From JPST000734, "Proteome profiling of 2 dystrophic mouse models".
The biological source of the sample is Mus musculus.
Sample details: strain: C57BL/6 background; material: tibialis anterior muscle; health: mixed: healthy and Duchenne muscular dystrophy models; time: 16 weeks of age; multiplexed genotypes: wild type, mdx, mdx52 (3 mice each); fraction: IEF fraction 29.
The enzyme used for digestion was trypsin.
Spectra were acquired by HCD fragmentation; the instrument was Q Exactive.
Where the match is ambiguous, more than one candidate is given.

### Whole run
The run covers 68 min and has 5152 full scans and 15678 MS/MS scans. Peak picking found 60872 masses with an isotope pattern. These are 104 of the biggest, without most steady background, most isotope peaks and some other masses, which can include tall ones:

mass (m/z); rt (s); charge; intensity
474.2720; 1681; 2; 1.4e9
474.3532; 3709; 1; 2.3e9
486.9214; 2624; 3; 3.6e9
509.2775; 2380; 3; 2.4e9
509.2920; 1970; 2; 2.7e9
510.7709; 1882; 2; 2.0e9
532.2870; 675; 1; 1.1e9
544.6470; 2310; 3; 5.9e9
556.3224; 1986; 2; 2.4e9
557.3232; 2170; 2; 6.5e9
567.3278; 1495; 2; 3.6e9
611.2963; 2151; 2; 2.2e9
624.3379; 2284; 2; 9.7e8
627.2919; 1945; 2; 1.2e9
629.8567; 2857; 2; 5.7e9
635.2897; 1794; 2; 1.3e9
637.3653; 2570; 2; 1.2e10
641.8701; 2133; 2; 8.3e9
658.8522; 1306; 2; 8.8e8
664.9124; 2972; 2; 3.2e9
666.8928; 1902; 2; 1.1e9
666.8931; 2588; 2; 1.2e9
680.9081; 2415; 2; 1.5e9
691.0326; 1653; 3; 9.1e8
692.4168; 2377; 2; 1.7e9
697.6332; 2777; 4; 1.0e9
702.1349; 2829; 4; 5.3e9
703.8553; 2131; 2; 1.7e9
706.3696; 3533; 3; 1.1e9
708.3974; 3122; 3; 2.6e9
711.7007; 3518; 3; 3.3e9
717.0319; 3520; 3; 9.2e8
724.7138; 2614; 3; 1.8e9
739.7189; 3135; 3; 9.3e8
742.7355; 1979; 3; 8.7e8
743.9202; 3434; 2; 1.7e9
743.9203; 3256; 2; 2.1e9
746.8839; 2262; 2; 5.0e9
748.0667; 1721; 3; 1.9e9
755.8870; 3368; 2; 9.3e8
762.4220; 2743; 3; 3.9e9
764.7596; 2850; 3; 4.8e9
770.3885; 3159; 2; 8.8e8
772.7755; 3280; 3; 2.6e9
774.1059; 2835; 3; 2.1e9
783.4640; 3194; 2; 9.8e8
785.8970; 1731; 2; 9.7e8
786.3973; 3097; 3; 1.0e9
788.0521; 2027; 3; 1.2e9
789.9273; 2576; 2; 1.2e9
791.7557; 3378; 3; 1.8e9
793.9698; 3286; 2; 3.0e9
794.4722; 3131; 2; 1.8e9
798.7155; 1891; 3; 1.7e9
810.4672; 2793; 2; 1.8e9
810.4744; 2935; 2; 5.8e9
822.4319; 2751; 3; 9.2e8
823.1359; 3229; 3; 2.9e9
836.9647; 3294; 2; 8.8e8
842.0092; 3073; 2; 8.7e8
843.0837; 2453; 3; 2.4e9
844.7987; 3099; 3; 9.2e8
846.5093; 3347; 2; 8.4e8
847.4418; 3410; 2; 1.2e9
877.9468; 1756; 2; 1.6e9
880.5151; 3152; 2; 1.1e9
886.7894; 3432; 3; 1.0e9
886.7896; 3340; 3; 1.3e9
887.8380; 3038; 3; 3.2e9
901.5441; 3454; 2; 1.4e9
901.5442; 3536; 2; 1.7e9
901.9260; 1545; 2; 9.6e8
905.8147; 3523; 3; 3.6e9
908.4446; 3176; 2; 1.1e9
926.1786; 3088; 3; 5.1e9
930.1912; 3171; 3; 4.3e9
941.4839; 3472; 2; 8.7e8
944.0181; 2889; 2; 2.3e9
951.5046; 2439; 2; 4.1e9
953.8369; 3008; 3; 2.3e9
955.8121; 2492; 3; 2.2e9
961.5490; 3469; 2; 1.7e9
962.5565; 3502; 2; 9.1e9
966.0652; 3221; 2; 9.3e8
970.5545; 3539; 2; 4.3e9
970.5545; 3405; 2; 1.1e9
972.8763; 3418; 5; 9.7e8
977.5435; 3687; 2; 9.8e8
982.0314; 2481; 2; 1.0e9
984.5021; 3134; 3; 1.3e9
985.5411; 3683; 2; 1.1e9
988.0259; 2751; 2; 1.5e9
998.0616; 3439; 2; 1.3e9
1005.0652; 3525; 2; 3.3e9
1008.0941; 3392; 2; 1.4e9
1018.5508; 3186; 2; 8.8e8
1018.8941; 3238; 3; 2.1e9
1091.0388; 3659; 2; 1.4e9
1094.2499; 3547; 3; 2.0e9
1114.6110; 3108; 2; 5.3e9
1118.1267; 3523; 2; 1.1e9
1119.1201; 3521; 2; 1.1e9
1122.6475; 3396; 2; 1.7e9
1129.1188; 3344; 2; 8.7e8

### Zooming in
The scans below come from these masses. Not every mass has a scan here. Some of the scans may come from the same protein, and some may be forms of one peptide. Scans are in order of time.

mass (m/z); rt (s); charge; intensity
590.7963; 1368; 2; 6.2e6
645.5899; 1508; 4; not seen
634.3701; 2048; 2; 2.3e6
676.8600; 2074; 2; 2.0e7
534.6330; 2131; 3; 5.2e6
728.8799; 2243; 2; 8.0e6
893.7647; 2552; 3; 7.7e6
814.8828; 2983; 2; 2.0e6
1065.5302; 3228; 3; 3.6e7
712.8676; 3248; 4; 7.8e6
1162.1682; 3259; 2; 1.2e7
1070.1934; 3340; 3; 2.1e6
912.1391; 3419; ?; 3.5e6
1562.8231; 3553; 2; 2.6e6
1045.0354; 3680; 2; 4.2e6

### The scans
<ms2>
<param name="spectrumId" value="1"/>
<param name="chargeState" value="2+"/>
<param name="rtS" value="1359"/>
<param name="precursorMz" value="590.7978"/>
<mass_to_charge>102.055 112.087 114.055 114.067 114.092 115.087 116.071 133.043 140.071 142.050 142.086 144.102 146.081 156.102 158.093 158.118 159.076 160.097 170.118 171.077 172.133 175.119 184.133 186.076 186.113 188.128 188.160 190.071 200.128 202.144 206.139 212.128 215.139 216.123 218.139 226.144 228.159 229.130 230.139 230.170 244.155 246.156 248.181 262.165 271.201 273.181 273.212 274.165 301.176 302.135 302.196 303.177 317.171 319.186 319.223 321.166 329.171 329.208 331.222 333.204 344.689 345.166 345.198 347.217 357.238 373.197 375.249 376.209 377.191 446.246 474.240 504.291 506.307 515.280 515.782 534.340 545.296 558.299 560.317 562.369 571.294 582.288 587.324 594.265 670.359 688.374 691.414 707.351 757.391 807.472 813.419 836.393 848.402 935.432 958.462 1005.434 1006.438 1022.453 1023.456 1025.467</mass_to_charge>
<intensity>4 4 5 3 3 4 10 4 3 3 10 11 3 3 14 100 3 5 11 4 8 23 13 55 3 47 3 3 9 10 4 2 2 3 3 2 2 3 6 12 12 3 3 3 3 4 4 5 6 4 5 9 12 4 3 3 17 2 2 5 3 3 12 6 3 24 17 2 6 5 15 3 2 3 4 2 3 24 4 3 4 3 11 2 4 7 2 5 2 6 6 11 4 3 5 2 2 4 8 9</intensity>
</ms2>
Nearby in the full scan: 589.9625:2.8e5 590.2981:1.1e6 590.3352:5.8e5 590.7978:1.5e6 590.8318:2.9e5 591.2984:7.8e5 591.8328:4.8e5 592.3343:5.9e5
Peaks accounted for: {"y1": 175.119, "b2": 474.240, "y1-17": 158.093, "b1": 345.198, "tag ion": 230.170, "y7": 836.393, "b3": 587.324, "b4": 688.374, "a2": 446.246, "y6": 707.351, "b4-18": 670.359, "imm(R-17)": 112.087, "imm(C(cam))": 133.043, "imm(E)": 102.055, "b5": 848.402, "y2-17": 229.130, "b6": 935.432, "precursor-17^2+": 582.288, "y2": 246.156, "y5": 594.265}
Match: (tmt)-DELTC(cam)SAR (prob. 99%)
Protein: Striated muscle-specific serine/threonine-protein kinase (Speg, Q62407)

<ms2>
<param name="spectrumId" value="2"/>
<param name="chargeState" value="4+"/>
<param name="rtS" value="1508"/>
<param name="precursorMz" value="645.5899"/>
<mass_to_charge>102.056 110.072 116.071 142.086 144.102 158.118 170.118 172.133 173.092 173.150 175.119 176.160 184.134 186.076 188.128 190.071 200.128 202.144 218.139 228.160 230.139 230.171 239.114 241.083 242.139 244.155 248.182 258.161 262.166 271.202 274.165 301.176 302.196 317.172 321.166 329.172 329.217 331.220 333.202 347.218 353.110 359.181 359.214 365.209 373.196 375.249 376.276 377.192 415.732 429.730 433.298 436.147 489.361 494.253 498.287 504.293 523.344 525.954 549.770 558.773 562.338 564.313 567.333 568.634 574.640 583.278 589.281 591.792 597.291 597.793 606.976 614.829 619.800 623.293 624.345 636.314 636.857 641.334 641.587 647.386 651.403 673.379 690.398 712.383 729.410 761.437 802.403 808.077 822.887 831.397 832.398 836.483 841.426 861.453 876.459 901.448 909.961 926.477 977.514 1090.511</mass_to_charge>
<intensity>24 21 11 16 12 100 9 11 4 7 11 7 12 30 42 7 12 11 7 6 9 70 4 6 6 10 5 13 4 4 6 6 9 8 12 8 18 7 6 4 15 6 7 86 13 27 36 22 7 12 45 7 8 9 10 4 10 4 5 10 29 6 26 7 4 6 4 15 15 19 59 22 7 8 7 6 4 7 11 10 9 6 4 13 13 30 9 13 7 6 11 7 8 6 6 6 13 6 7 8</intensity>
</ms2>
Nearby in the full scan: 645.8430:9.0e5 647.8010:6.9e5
Peaks accounted for: {"b4^2+": 365.209, "tag ion": 230.171, "b11^3+": 606.976, "y2": 433.298, "y1": 376.276, "y5": 761.437, "y3": 562.338, "imm(E)": 102.056, "b2^2+": 258.161, "b4": 729.410, "b4-17": 712.383, "b11^2+": 909.961, "b5^2+": 429.730, "precursor-17^4+ isotope": 641.587, "b7^2+": 558.773, "b2-17": 498.287, "b6^2+": 494.253, "b5-17": 841.426, "b8^2+": 623.293, "b1": 359.214, "a1": 331.220, "b10^3+": 568.634, "y7": 977.514, "precursor-17^4+": 641.334, "y4-17": 673.379, "y11^2+": 861.453, "y6": 876.459, "b11-17^2+": 901.448, "b7-18^2+": 549.770, "y11^3+": 574.640, "y4": 690.398}
Match: (tmt)-ERVDEEEEK(tmt)TDAQEGK(tmt) (prob. 99%)
Protein: R3H and coiled-coil domain-containing protein 1 (R3hcc1, Q8BSI6)

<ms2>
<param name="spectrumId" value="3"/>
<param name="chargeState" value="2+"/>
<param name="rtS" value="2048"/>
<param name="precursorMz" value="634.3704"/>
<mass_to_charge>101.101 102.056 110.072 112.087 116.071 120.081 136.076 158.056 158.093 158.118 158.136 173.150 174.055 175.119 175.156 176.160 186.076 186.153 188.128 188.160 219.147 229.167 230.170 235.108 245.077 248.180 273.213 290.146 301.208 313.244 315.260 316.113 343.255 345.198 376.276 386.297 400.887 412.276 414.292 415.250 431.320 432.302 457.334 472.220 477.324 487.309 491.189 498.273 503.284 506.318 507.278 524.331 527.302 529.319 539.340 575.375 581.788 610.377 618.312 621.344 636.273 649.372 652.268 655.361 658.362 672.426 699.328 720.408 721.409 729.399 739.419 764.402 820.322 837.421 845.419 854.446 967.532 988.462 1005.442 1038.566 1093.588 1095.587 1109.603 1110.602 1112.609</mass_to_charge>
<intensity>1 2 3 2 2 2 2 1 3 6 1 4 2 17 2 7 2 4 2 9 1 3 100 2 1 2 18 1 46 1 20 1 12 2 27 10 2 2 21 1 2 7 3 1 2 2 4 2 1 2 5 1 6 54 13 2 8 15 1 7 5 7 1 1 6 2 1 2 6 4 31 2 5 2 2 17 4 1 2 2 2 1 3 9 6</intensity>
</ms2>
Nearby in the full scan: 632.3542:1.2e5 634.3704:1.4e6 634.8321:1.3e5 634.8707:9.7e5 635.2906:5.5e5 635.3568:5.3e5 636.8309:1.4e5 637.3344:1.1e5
Peaks accounted for: {"tag ion": 230.170, "b3": 529.319, "b1": 301.208, "y4": 739.419, "y1": 376.276, "b2": 414.292, "a1": 273.213, "y5": 854.446, "y3": 610.377, "y2": 539.340, "a2": 386.297, "y4-18": 721.409, "b4": 658.362, "y6": 967.532, "b5": 729.399, "imm(Y)": 136.076, "imm(E)": 102.056, "y5-17": 837.421, "internal AY": 235.108, "internal N(deam)E": 245.077, "internal N(deam)EA": 316.113}
Match: (tmt)-AIN(deam)EAYK(tmt) (prob. 99%)
Protein: Annexin A6 (Anxa6, P14824)

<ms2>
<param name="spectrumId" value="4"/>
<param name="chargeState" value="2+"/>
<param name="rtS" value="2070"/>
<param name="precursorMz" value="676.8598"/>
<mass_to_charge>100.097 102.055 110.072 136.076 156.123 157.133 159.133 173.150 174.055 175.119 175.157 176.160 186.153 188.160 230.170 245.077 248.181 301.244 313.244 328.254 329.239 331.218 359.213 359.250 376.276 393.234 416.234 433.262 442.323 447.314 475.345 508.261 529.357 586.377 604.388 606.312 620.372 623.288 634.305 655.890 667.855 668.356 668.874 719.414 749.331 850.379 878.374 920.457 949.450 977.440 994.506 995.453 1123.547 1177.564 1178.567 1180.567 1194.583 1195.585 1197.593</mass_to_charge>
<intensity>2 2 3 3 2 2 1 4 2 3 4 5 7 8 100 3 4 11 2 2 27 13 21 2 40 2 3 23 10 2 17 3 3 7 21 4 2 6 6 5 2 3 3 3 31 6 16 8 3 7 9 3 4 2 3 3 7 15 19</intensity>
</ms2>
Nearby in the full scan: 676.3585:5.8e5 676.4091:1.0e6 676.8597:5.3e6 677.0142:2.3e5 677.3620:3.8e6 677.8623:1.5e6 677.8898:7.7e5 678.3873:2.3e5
Peaks accounted for: {"tag ion": 230.170, "y1": 376.276, "b4": 749.331, "y3": 604.388, "b1": 359.213, "y2": 475.345, "b5": 878.374, "a1": 331.218, "y6": 994.506, "b6": 977.440, "y3-18": 586.377, "a5": 850.379, "a6": 949.450, "y1-17": 359.250, "imm(E)": 102.055, "precursor-18^2+": 667.855}
Match: (tmt)-EEM(ox)NEVK(tmt) (prob. 40%)
Protein: Chondroitin sulfate N-acetylgalactosaminyltransferase 1 (Csgalnact1, Q8BJQ9), if the peptide is right

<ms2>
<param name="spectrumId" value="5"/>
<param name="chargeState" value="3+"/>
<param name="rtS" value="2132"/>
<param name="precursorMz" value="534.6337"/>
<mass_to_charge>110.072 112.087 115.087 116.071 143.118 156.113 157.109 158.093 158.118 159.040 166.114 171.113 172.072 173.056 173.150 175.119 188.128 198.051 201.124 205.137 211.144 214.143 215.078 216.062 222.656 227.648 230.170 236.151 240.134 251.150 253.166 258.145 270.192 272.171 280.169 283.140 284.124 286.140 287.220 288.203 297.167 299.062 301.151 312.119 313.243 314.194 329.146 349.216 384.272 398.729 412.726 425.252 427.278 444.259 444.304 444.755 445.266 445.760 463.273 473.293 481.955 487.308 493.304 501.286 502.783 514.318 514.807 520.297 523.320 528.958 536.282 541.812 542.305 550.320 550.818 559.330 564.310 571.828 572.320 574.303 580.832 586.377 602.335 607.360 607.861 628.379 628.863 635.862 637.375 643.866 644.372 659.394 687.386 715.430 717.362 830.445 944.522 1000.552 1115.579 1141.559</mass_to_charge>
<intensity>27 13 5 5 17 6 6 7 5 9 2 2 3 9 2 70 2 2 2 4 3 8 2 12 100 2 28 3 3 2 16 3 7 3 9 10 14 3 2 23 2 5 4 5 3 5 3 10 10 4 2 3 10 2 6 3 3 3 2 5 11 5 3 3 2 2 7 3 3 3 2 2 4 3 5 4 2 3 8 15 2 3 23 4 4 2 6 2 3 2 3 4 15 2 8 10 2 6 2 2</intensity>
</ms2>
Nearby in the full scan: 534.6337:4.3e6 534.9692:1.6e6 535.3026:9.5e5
Peaks accounted for: {"y3^2+": 222.656, "y1": 175.119, "tag ion": 230.170, "b4": 687.386, "imm(R-17)": 112.087, "y3-17": 427.278, "y4^2+": 280.169, "y3-17^2+": 214.143, "y1-17": 158.093, "b2": 444.304, "y1-18": 157.109, "y2-17": 314.194, "y4-17": 542.305, "a4": 659.394, "b3": 559.330, "precursor-17^3+": 528.958, "b8-17": 1141.559, "y2^2+": 166.114}
Match: (tmt)-TIDQNLEDLRR (prob. 99%)
Protein: Apolipoprotein A-IV (Apoa4, P06728)

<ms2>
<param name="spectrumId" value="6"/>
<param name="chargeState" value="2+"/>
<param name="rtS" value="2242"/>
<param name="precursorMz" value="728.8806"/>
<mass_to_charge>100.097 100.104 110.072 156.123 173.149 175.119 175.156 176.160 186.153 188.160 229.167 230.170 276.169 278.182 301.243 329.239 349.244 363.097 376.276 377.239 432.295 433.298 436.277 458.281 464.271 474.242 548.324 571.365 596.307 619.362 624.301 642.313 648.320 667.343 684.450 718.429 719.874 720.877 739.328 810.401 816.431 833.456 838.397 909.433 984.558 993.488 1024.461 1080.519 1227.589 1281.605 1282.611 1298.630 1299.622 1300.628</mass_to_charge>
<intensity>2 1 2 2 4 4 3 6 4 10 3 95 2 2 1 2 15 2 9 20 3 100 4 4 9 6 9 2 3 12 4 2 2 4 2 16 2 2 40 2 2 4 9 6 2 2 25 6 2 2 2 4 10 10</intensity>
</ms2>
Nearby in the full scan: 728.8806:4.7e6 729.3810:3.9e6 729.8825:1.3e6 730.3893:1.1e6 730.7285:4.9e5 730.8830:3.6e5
Peaks accounted for: {"y2": 433.298, "tag ion": 230.170, "b4": 739.328, "b7": 1024.461, "b1": 377.239, "y5": 718.429, "a1": 349.244, "y4": 619.362, "y1": 376.276, "b5": 838.397, "b2": 464.271, "y3": 548.324, "b6": 909.433, "y8": 1080.519, "b3": 624.301, "a2": 436.277, "y6": 833.456, "a3": 596.307, "y7": 993.488, "internal SC(cam)D": 363.097, "a5": 810.401, "y6-17": 816.431, "precursor-18^2+": 719.874}
Match: (tmt)-FSC(cam)DVADGK(tmt) (prob. 99%)
Protein: Glycogen debranching enzyme (Agl, F8VPN4)

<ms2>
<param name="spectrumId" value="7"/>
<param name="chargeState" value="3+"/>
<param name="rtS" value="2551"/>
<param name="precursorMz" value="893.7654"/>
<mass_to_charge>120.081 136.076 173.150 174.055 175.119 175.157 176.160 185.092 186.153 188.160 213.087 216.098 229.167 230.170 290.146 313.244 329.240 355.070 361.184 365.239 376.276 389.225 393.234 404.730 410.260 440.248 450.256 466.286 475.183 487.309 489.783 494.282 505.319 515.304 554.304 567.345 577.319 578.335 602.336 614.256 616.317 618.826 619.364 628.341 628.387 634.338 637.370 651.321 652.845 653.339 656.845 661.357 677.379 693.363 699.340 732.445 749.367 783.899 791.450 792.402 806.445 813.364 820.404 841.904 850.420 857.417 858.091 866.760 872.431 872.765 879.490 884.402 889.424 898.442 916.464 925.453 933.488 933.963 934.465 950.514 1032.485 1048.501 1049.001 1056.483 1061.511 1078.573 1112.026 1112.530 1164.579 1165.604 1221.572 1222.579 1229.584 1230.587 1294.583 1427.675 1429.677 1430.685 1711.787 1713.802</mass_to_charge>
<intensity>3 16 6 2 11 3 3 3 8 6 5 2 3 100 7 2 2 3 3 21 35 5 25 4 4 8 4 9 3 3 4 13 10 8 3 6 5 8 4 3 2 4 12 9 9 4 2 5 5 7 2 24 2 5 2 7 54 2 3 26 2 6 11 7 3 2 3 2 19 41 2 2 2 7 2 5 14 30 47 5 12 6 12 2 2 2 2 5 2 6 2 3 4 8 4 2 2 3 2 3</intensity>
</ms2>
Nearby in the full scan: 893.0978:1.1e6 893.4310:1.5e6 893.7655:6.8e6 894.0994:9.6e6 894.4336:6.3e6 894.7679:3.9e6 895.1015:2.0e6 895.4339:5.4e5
Peaks accounted for: {"tag ion": 230.170, "b5-64": 749.367, "y13^2+ isotope": 934.465, "precursor-64^3+ isotope": 872.765, "y1": 376.276, "y13^2+": 933.963, "y10^2+": 792.402, "b1": 393.234, "y8^2+": 661.357, "a1": 365.239, "precursor-64^3+": 872.431, "imm(Y)": 136.076, "y5-17": 933.488, "b2": 494.282, "y3": 619.364, "b8-64": 1032.485, "b6-64": 820.404, "y2": 505.319, "a2": 466.286, "y4": 732.445, "y12^2+": 898.442, "b5": 813.364, "y7": 1165.604, "b3-64": 577.319, "y8-17^2+": 652.845, "y13-17^2+": 925.453, "y5": 950.514, "b10-64": 1294.583, "y3-17": 602.336, "b4-64": 634.338, "imm(F)": 120.081, "internal PDFD": 475.183, "y2-18": 487.309, "y6": 1078.573, "b6": 884.402}
Match: (tmt)-YTM(ox)GDAPDFDRSQW(diox)LNEK(tmt) (prob. 90%)
Protein: Glutathione S-transferase Mu 1 (Gstm1, P10649)

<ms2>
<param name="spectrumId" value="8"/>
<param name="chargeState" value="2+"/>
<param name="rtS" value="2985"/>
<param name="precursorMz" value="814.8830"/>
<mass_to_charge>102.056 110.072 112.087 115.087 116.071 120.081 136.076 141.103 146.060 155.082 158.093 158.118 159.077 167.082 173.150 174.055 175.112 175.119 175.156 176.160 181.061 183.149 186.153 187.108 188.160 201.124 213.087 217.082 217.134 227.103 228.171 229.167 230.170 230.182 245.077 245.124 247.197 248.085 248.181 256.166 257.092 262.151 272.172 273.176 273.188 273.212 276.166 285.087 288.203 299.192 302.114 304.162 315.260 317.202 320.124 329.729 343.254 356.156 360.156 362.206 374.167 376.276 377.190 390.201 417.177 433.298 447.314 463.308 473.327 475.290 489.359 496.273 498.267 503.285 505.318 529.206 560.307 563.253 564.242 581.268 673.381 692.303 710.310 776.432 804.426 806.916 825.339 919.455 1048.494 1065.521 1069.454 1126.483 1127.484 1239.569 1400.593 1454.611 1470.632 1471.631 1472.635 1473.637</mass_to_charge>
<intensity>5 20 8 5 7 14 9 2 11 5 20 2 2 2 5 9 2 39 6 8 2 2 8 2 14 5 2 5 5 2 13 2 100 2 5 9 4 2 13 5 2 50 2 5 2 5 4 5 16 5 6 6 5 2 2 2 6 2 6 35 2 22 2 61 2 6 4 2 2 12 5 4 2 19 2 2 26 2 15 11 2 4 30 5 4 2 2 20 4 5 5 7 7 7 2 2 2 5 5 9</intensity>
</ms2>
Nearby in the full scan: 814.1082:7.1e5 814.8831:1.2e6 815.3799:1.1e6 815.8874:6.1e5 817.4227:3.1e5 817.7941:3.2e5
Peaks accounted for: {"tag ion": 230.170, "b1": 390.201, "y2": 262.151, "y1": 175.119, "a1": 362.206, "y5": 710.310, "b3": 560.307, "b6": 919.455, "y1-17": 158.093, "b2": 503.285, "y4-17": 564.242, "imm(F)": 120.081, "a2": 475.290, "y4": 581.268, "y2-17": 245.124, "imm(R-17)": 112.087, "y9 isotope": 1127.484, "y10": 1239.569, "y9": 1126.483, "internal PFD": 360.156, "internal EW(kyn)-18": 302.114, "internal GP": 155.082, "y8": 1069.454, "internal ES": 217.082, "a5": 776.432, "imm(E)": 102.056, "internal DE": 245.077, "b7": 1048.494, "y5-18": 692.303, "b5": 804.426, "internal GPFD": 417.177, "y3-17": 374.167, "y4-18": 563.253, "internal EW(kyn)": 320.124, "y6": 825.339}
Match: (tmt)-C(cam)LGPFDEW(kyn)ESR (prob. 90%)
Protein: Glycogen debranching enzyme (Agl, F8VPN4)

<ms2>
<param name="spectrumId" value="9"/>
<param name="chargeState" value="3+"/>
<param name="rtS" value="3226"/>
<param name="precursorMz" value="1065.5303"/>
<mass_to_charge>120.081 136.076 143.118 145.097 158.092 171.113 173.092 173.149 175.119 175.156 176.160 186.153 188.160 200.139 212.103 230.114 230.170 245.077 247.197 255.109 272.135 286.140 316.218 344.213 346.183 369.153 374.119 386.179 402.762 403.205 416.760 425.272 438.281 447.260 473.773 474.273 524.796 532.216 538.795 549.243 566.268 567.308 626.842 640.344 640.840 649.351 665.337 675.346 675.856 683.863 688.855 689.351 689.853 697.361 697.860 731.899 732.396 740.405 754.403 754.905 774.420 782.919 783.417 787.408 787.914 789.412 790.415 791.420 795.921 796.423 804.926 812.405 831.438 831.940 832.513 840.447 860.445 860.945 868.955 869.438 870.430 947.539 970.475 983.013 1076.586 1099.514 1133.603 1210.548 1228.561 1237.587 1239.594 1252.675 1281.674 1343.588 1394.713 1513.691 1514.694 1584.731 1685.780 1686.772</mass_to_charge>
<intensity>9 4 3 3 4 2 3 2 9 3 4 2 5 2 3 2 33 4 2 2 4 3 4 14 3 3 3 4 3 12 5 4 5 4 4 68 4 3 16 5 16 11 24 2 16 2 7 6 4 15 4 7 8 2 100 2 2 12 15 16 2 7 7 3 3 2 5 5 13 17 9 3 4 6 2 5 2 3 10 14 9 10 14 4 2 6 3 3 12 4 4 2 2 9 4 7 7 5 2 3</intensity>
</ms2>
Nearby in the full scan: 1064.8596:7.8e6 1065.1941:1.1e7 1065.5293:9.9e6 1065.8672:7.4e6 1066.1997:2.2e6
Peaks accounted for: {"b8^2+": 697.860, "b4^2+": 474.273, "tag ion": 230.170, "b10-18^2+ isotope": 796.423, "b5^2+": 538.795, "b9^2+ isotope": 754.905, "b7^2+": 640.840, "y5": 566.268, "b9^2+": 754.403, "b1": 344.213, "y9": 970.475, "b10-18^2+": 795.921, "y11": 1228.561, "y4": 403.205, "b6^2+": 567.308, "b12^2+": 868.955, "b4": 947.539, "imm(F)": 120.081, "y12": 1343.588, "b10^2+": 804.926, "y1": 175.119, "b8-17^2+ isotope": 689.853, "b8-17^2+": 689.351, "y14 isotope": 1514.694, "y6": 665.337, "y14": 1513.691, "b11-17^2+": 831.940, "y10": 1099.514, "y5-17": 549.243, "y15": 1584.731, "b11^2+": 840.447, "b3^2+": 416.760, "b11-18^2+": 831.438, "b8": 1394.713, "a1": 316.218, "internal DE": 245.077, "y1-17": 158.092, "b8-18^2+": 688.855, "y4-17": 386.179, "imm(Y)": 136.076, "y2-17": 272.135, "a2": 447.260, "b14^2+": 983.013, "y11-18": 1210.548, "y16 isotope": 1686.772, "internal TA": 173.092, "y7": 812.405, "internal GI-28": 143.118, "y3": 346.183, "internal GID": 286.140, "b6": 1133.603, "b12-17^2+ isotope": 860.945, "internal TAG-18": 212.103, "internal TA-28": 145.097, "internal DEE": 374.119, "y16": 1685.780, "internal TAG": 230.114, "b5": 1076.586, "b3": 832.513, "b12-17^2+": 860.445, "internal GI": 171.113}
Match: (tmt)-NMK(tmt)DEGFNITAGIDEETGFVYGGNR at M+2 (prob. 99%)
Protein: Glycogen debranching enzyme (Agl, F8VPN4)

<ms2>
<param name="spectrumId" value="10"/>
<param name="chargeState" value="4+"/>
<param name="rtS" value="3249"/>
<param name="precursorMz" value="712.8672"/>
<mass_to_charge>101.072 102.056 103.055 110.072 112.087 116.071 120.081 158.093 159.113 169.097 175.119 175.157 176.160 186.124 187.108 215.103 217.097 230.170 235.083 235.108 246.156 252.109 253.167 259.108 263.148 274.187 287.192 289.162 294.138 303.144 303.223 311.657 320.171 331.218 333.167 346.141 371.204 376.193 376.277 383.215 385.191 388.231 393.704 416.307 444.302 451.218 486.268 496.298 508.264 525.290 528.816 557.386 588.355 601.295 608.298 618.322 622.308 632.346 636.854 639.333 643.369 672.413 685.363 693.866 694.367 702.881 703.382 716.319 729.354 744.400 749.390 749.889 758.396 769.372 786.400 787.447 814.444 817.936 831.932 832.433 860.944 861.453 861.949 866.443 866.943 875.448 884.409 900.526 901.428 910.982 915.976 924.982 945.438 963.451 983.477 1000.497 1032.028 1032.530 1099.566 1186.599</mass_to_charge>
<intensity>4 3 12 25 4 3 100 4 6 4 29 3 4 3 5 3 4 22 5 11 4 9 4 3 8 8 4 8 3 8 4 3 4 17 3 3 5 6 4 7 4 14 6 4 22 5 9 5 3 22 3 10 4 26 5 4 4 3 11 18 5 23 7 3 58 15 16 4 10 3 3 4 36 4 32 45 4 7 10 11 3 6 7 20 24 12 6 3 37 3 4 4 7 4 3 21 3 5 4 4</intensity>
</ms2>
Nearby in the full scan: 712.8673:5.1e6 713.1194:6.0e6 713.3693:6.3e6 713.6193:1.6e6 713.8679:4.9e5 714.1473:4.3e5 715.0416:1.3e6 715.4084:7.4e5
Peaks accounted for: {"imm(F)": 120.081, "b10^2+": 694.367, "b5": 787.447, "y7": 901.428, "b11^2+": 758.396, "y6": 786.400, "y1": 175.119, "imm(H)": 110.072, "b13-18^2+ isotope": 866.943, "b4": 672.413, "b2": 444.302, "y4": 525.290, "tag ion": 230.170, "y8": 1000.497, "b13-18^2+": 866.443, "y5": 639.333, "b1": 331.218, "y3": 388.231, "b13^2+": 875.448, "b12^2+ isotope": 832.433, "b9^2+": 636.854, "internal FS": 235.108, "b12^2+": 831.932, "b3": 557.386, "internal NH": 252.109, "internal DLRT": 486.268, "y2": 274.187, "y4^2+": 263.148, "b10-18^2+": 685.363, "y6^2+": 393.704, "internal SV-28": 159.113, "y7-17": 884.409, "internal SV": 187.108, "y3-17": 371.204, "b16^2+ isotope": 1032.530, "y7^2+": 451.218, "internal FS-18": 217.097, "y6-17": 769.372, "y5^2+": 320.171, "b14^2+": 924.982, "y5-17": 622.308, "y6-17^2+": 385.191, "y10": 1186.599, "b14-18^2+": 915.976, "imm(R-17)": 112.087, "b11-17^2+": 749.889, "y1-17": 158.093, "a2": 416.307, "y9": 1099.566, "imm(Q)": 101.072, "a1": 303.223, "internal SV-18": 169.097, "b11-18^2+": 749.390, "y5-17^2+": 311.657, "y8-17": 983.477, "y4-17": 508.264, "b16^2+": 1032.028, "b6": 900.526, "b7^2+": 528.816, "internal VD": 215.103}
Match: (tmt)-TILDDLRTDDQFSVVDFNHNVR (prob. 99%)
Protein: Inter-alpha-trypsin inhibitor heavy chain H2 (Itih2, Q61703)

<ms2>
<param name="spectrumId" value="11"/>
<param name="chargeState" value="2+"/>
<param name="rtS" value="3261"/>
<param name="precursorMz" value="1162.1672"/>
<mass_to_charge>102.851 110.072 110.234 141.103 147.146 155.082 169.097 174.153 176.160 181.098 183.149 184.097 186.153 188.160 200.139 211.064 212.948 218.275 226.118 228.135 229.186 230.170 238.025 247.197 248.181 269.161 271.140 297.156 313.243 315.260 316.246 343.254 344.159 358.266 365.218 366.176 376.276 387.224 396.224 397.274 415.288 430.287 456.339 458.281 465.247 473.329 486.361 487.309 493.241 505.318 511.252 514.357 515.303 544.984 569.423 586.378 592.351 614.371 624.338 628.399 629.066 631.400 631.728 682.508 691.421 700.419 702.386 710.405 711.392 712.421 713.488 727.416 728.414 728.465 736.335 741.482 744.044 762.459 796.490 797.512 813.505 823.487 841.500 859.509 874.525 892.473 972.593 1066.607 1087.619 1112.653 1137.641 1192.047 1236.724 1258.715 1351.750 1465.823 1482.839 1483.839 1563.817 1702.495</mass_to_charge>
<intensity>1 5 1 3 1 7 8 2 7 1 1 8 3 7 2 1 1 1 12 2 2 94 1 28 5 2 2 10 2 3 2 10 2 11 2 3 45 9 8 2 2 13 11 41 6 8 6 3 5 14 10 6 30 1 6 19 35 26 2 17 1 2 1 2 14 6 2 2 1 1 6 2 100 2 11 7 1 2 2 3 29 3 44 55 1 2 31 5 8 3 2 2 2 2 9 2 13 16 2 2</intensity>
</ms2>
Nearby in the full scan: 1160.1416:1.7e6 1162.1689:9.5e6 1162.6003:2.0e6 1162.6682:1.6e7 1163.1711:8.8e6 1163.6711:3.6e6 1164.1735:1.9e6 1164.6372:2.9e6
Peaks accounted for: {"b4": 728.414, "tag ion": 230.170, "y6": 859.509, "y1": 376.276, "b5": 841.500, "b1": 458.281, "y3": 592.351, "y7": 972.593, "b2": 515.303, "a5": 813.505, "b3": 614.371, "a3": 586.378, "y13 isotope": 1483.839, "y2": 505.318, "y4": 691.421, "a1": 430.287, "y13": 1482.839, "internal PGA": 226.118, "y1-18": 358.266, "internal PGAAVD": 511.252, "internal PGAA": 297.156, "b11": 1351.750, "y8": 1087.619, "internal PGAAV": 396.224, "internal PA": 169.097, "internal PG": 155.082, "a4": 700.419, "b8": 1066.607, "internal PA-28": 141.103, "a2": 487.309, "b5-18": 823.487, "b9": 1137.641, "b10": 1236.724, "y13-17": 1465.823, "b4-18": 710.405, "internal GVN": 271.140, "internal NL": 228.135, "y5": 762.459, "internal NL-28": 200.139, "b4-17": 711.392}
Match: (tmt)-K(succ)GVNLPGAAVDLPAVSEK(tmt) (prob. 90%)
Protein: Pyruvate kinase PKM (Pkm, P52480)

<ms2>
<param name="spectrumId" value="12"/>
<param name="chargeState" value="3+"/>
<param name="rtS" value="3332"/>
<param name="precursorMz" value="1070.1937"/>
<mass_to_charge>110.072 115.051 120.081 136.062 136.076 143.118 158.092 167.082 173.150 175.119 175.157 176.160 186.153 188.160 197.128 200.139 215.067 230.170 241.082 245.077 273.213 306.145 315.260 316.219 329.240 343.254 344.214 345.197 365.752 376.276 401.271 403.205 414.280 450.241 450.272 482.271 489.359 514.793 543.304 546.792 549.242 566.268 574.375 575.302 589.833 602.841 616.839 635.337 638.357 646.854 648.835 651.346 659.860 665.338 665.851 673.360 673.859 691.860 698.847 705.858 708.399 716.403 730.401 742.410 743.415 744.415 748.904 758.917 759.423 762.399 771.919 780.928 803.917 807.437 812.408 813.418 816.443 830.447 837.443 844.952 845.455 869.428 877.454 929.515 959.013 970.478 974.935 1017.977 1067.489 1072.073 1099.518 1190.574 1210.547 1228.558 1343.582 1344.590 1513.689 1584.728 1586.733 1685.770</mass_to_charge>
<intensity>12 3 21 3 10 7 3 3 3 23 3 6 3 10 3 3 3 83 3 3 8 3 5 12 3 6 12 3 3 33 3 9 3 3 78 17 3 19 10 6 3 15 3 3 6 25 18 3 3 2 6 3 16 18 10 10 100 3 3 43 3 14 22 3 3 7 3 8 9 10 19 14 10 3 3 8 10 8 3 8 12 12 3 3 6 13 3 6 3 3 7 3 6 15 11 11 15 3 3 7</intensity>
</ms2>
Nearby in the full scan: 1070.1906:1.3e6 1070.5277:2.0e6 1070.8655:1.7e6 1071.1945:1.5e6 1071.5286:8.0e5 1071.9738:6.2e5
Peaks accounted for: {"tag ion": 230.170, "b8^2+": 705.858, "y1": 175.119, "imm(F)": 120.081, "y6": 665.338, "b4^2+": 482.271, "y11": 1228.558, "y5": 566.268, "y14": 1513.689, "y9": 970.478, "b1": 344.214, "a1": 316.219, "y8": 869.428, "y12 isotope": 1344.590, "y12": 1343.582, "b10-18^2+": 803.917, "imm(Y)": 136.076, "b9^2+": 762.399, "y4": 403.205, "y16": 1685.770, "y10": 1099.518, "b7^2+": 648.835, "b5^2+": 546.792, "y11-18": 1210.547, "y1-17": 158.092, "y15": 1584.728, "y5-17": 549.242, "internal TGF": 306.145, "y7": 812.408, "b6^2+": 575.302, "b18-17^2+": 1190.574}
Match: (tmt)-NM(ox)K(tmt)DEGFNITAGIDEETGFVYGGNR (prob. 99%)
Protein: Glycogen debranching enzyme (Agl, F8VPN4)

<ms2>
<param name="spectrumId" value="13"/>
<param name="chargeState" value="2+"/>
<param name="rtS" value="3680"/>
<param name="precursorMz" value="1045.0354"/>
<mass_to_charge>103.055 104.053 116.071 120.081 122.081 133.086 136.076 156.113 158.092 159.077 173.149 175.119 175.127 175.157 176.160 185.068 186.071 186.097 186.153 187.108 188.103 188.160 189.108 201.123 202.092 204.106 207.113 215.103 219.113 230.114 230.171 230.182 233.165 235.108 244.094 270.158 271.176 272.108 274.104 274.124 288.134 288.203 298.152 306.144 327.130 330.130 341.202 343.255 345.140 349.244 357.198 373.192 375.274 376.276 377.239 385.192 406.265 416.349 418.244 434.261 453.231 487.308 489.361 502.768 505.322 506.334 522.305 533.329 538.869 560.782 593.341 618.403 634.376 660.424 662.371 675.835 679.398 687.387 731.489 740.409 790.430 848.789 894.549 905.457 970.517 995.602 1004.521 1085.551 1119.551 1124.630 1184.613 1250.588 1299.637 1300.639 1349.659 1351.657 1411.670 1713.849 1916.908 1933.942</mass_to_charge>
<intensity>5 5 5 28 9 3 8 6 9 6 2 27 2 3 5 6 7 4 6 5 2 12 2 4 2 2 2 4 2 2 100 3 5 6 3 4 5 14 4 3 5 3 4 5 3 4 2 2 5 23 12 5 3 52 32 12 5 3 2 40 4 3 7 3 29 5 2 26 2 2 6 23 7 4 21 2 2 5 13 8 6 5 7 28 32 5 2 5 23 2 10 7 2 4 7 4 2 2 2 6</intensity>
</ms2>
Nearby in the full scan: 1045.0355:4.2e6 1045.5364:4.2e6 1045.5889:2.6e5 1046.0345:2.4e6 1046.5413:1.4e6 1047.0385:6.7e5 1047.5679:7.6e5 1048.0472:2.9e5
Peaks accounted for: {"tag ion": 230.171, "b2": 434.261, "b1": 377.239, "y8": 970.517, "b6": 905.457, "imm(F)": 120.081, "y1": 175.119, "b3": 533.329, "a1": 349.244, "b8": 1119.551, "b4": 662.371, "y10": 1184.613, "y1-17": 158.092, "y6": 740.409, "b10": 1349.659, "b9": 1250.588, "a4": 634.376, "y5": 593.341, "internal SF": 235.108, "b5": 790.430, "internal AS": 159.077, "internal FAS-18": 288.134, "y2-17": 271.176, "a2": 406.265, "internal DV-28": 187.108, "imm(M)": 104.053, "internal FAS": 306.144, "y9": 1085.551, "internal DV": 215.103, "internal DVD": 330.130, "internal QD": 244.094, "y2": 288.203, "y3-17": 418.244, "b7": 1004.521, "y11": 1299.637, "internal SF-28": 207.113, "y4": 522.305, "internal FA": 219.113}
Match: (tmt)-FGVEQDVDMVFASFIR (prob. 99%)
Protein: Pyruvate kinase PKM (Pkm, P52480)

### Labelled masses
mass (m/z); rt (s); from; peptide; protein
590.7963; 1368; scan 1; (tmt)-DELTC(cam)SAR; Speg
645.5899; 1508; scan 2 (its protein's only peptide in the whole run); (tmt)-ERVDEEEEK(tmt)TDAQEGK(tmt); R3hcc1 (rests on one peptide)
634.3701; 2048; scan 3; (tmt)-AIN(deam)EAYK(tmt); Anxa6
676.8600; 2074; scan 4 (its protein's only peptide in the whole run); (tmt)-EEM(ox)NEVK(tmt) (only a guess); Csgalnact1, if the peptide is right (rests on one peptide)
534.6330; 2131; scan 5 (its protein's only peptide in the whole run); (tmt)-TIDQNLEDLRR; Apoa4 (rests on one peptide)
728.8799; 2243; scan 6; (tmt)-FSC(cam)DVADGK(tmt); Agl
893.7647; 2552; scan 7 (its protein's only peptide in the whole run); (tmt)-YTM(ox)GDAPDFDRSQW(diox)LNEK(tmt); Gstm1 (rests on one peptide)
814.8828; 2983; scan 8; (tmt)-C(cam)LGPFDEW(kyn)ESR; Agl
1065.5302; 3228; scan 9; (tmt)-NMK(tmt)DEGFNITAGIDEETGFVYGGNR at M+2; Agl
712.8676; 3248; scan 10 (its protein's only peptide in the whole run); (tmt)-TILDDLRTDDQFSVVDFNHNVR; Itih2 (rests on one peptide)
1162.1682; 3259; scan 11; (tmt)-K(succ)GVNLPGAAVDLPAVSEK(tmt); Pkm
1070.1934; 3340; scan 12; (tmt)-NM(ox)K(tmt)DEGFNITAGIDEETGFVYGGNR; Agl
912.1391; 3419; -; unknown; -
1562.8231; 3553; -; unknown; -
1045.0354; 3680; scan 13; (tmt)-FGVEQDVDMVFASFIR; Pkm

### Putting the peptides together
- Scans 6, 8, 9 and 12: 3 peptides of Glycogen debranching enzyme (Agl, F8VPN4). These scans cover residues 136-146, 257-265 and 1229-1253 of its 1532 residues.
- Scans 11 and 13: 2 peptides of Pyruvate kinase PKM (Pkm, P52480). These scans cover residues 207-224 and 231-246 of its 531 residues.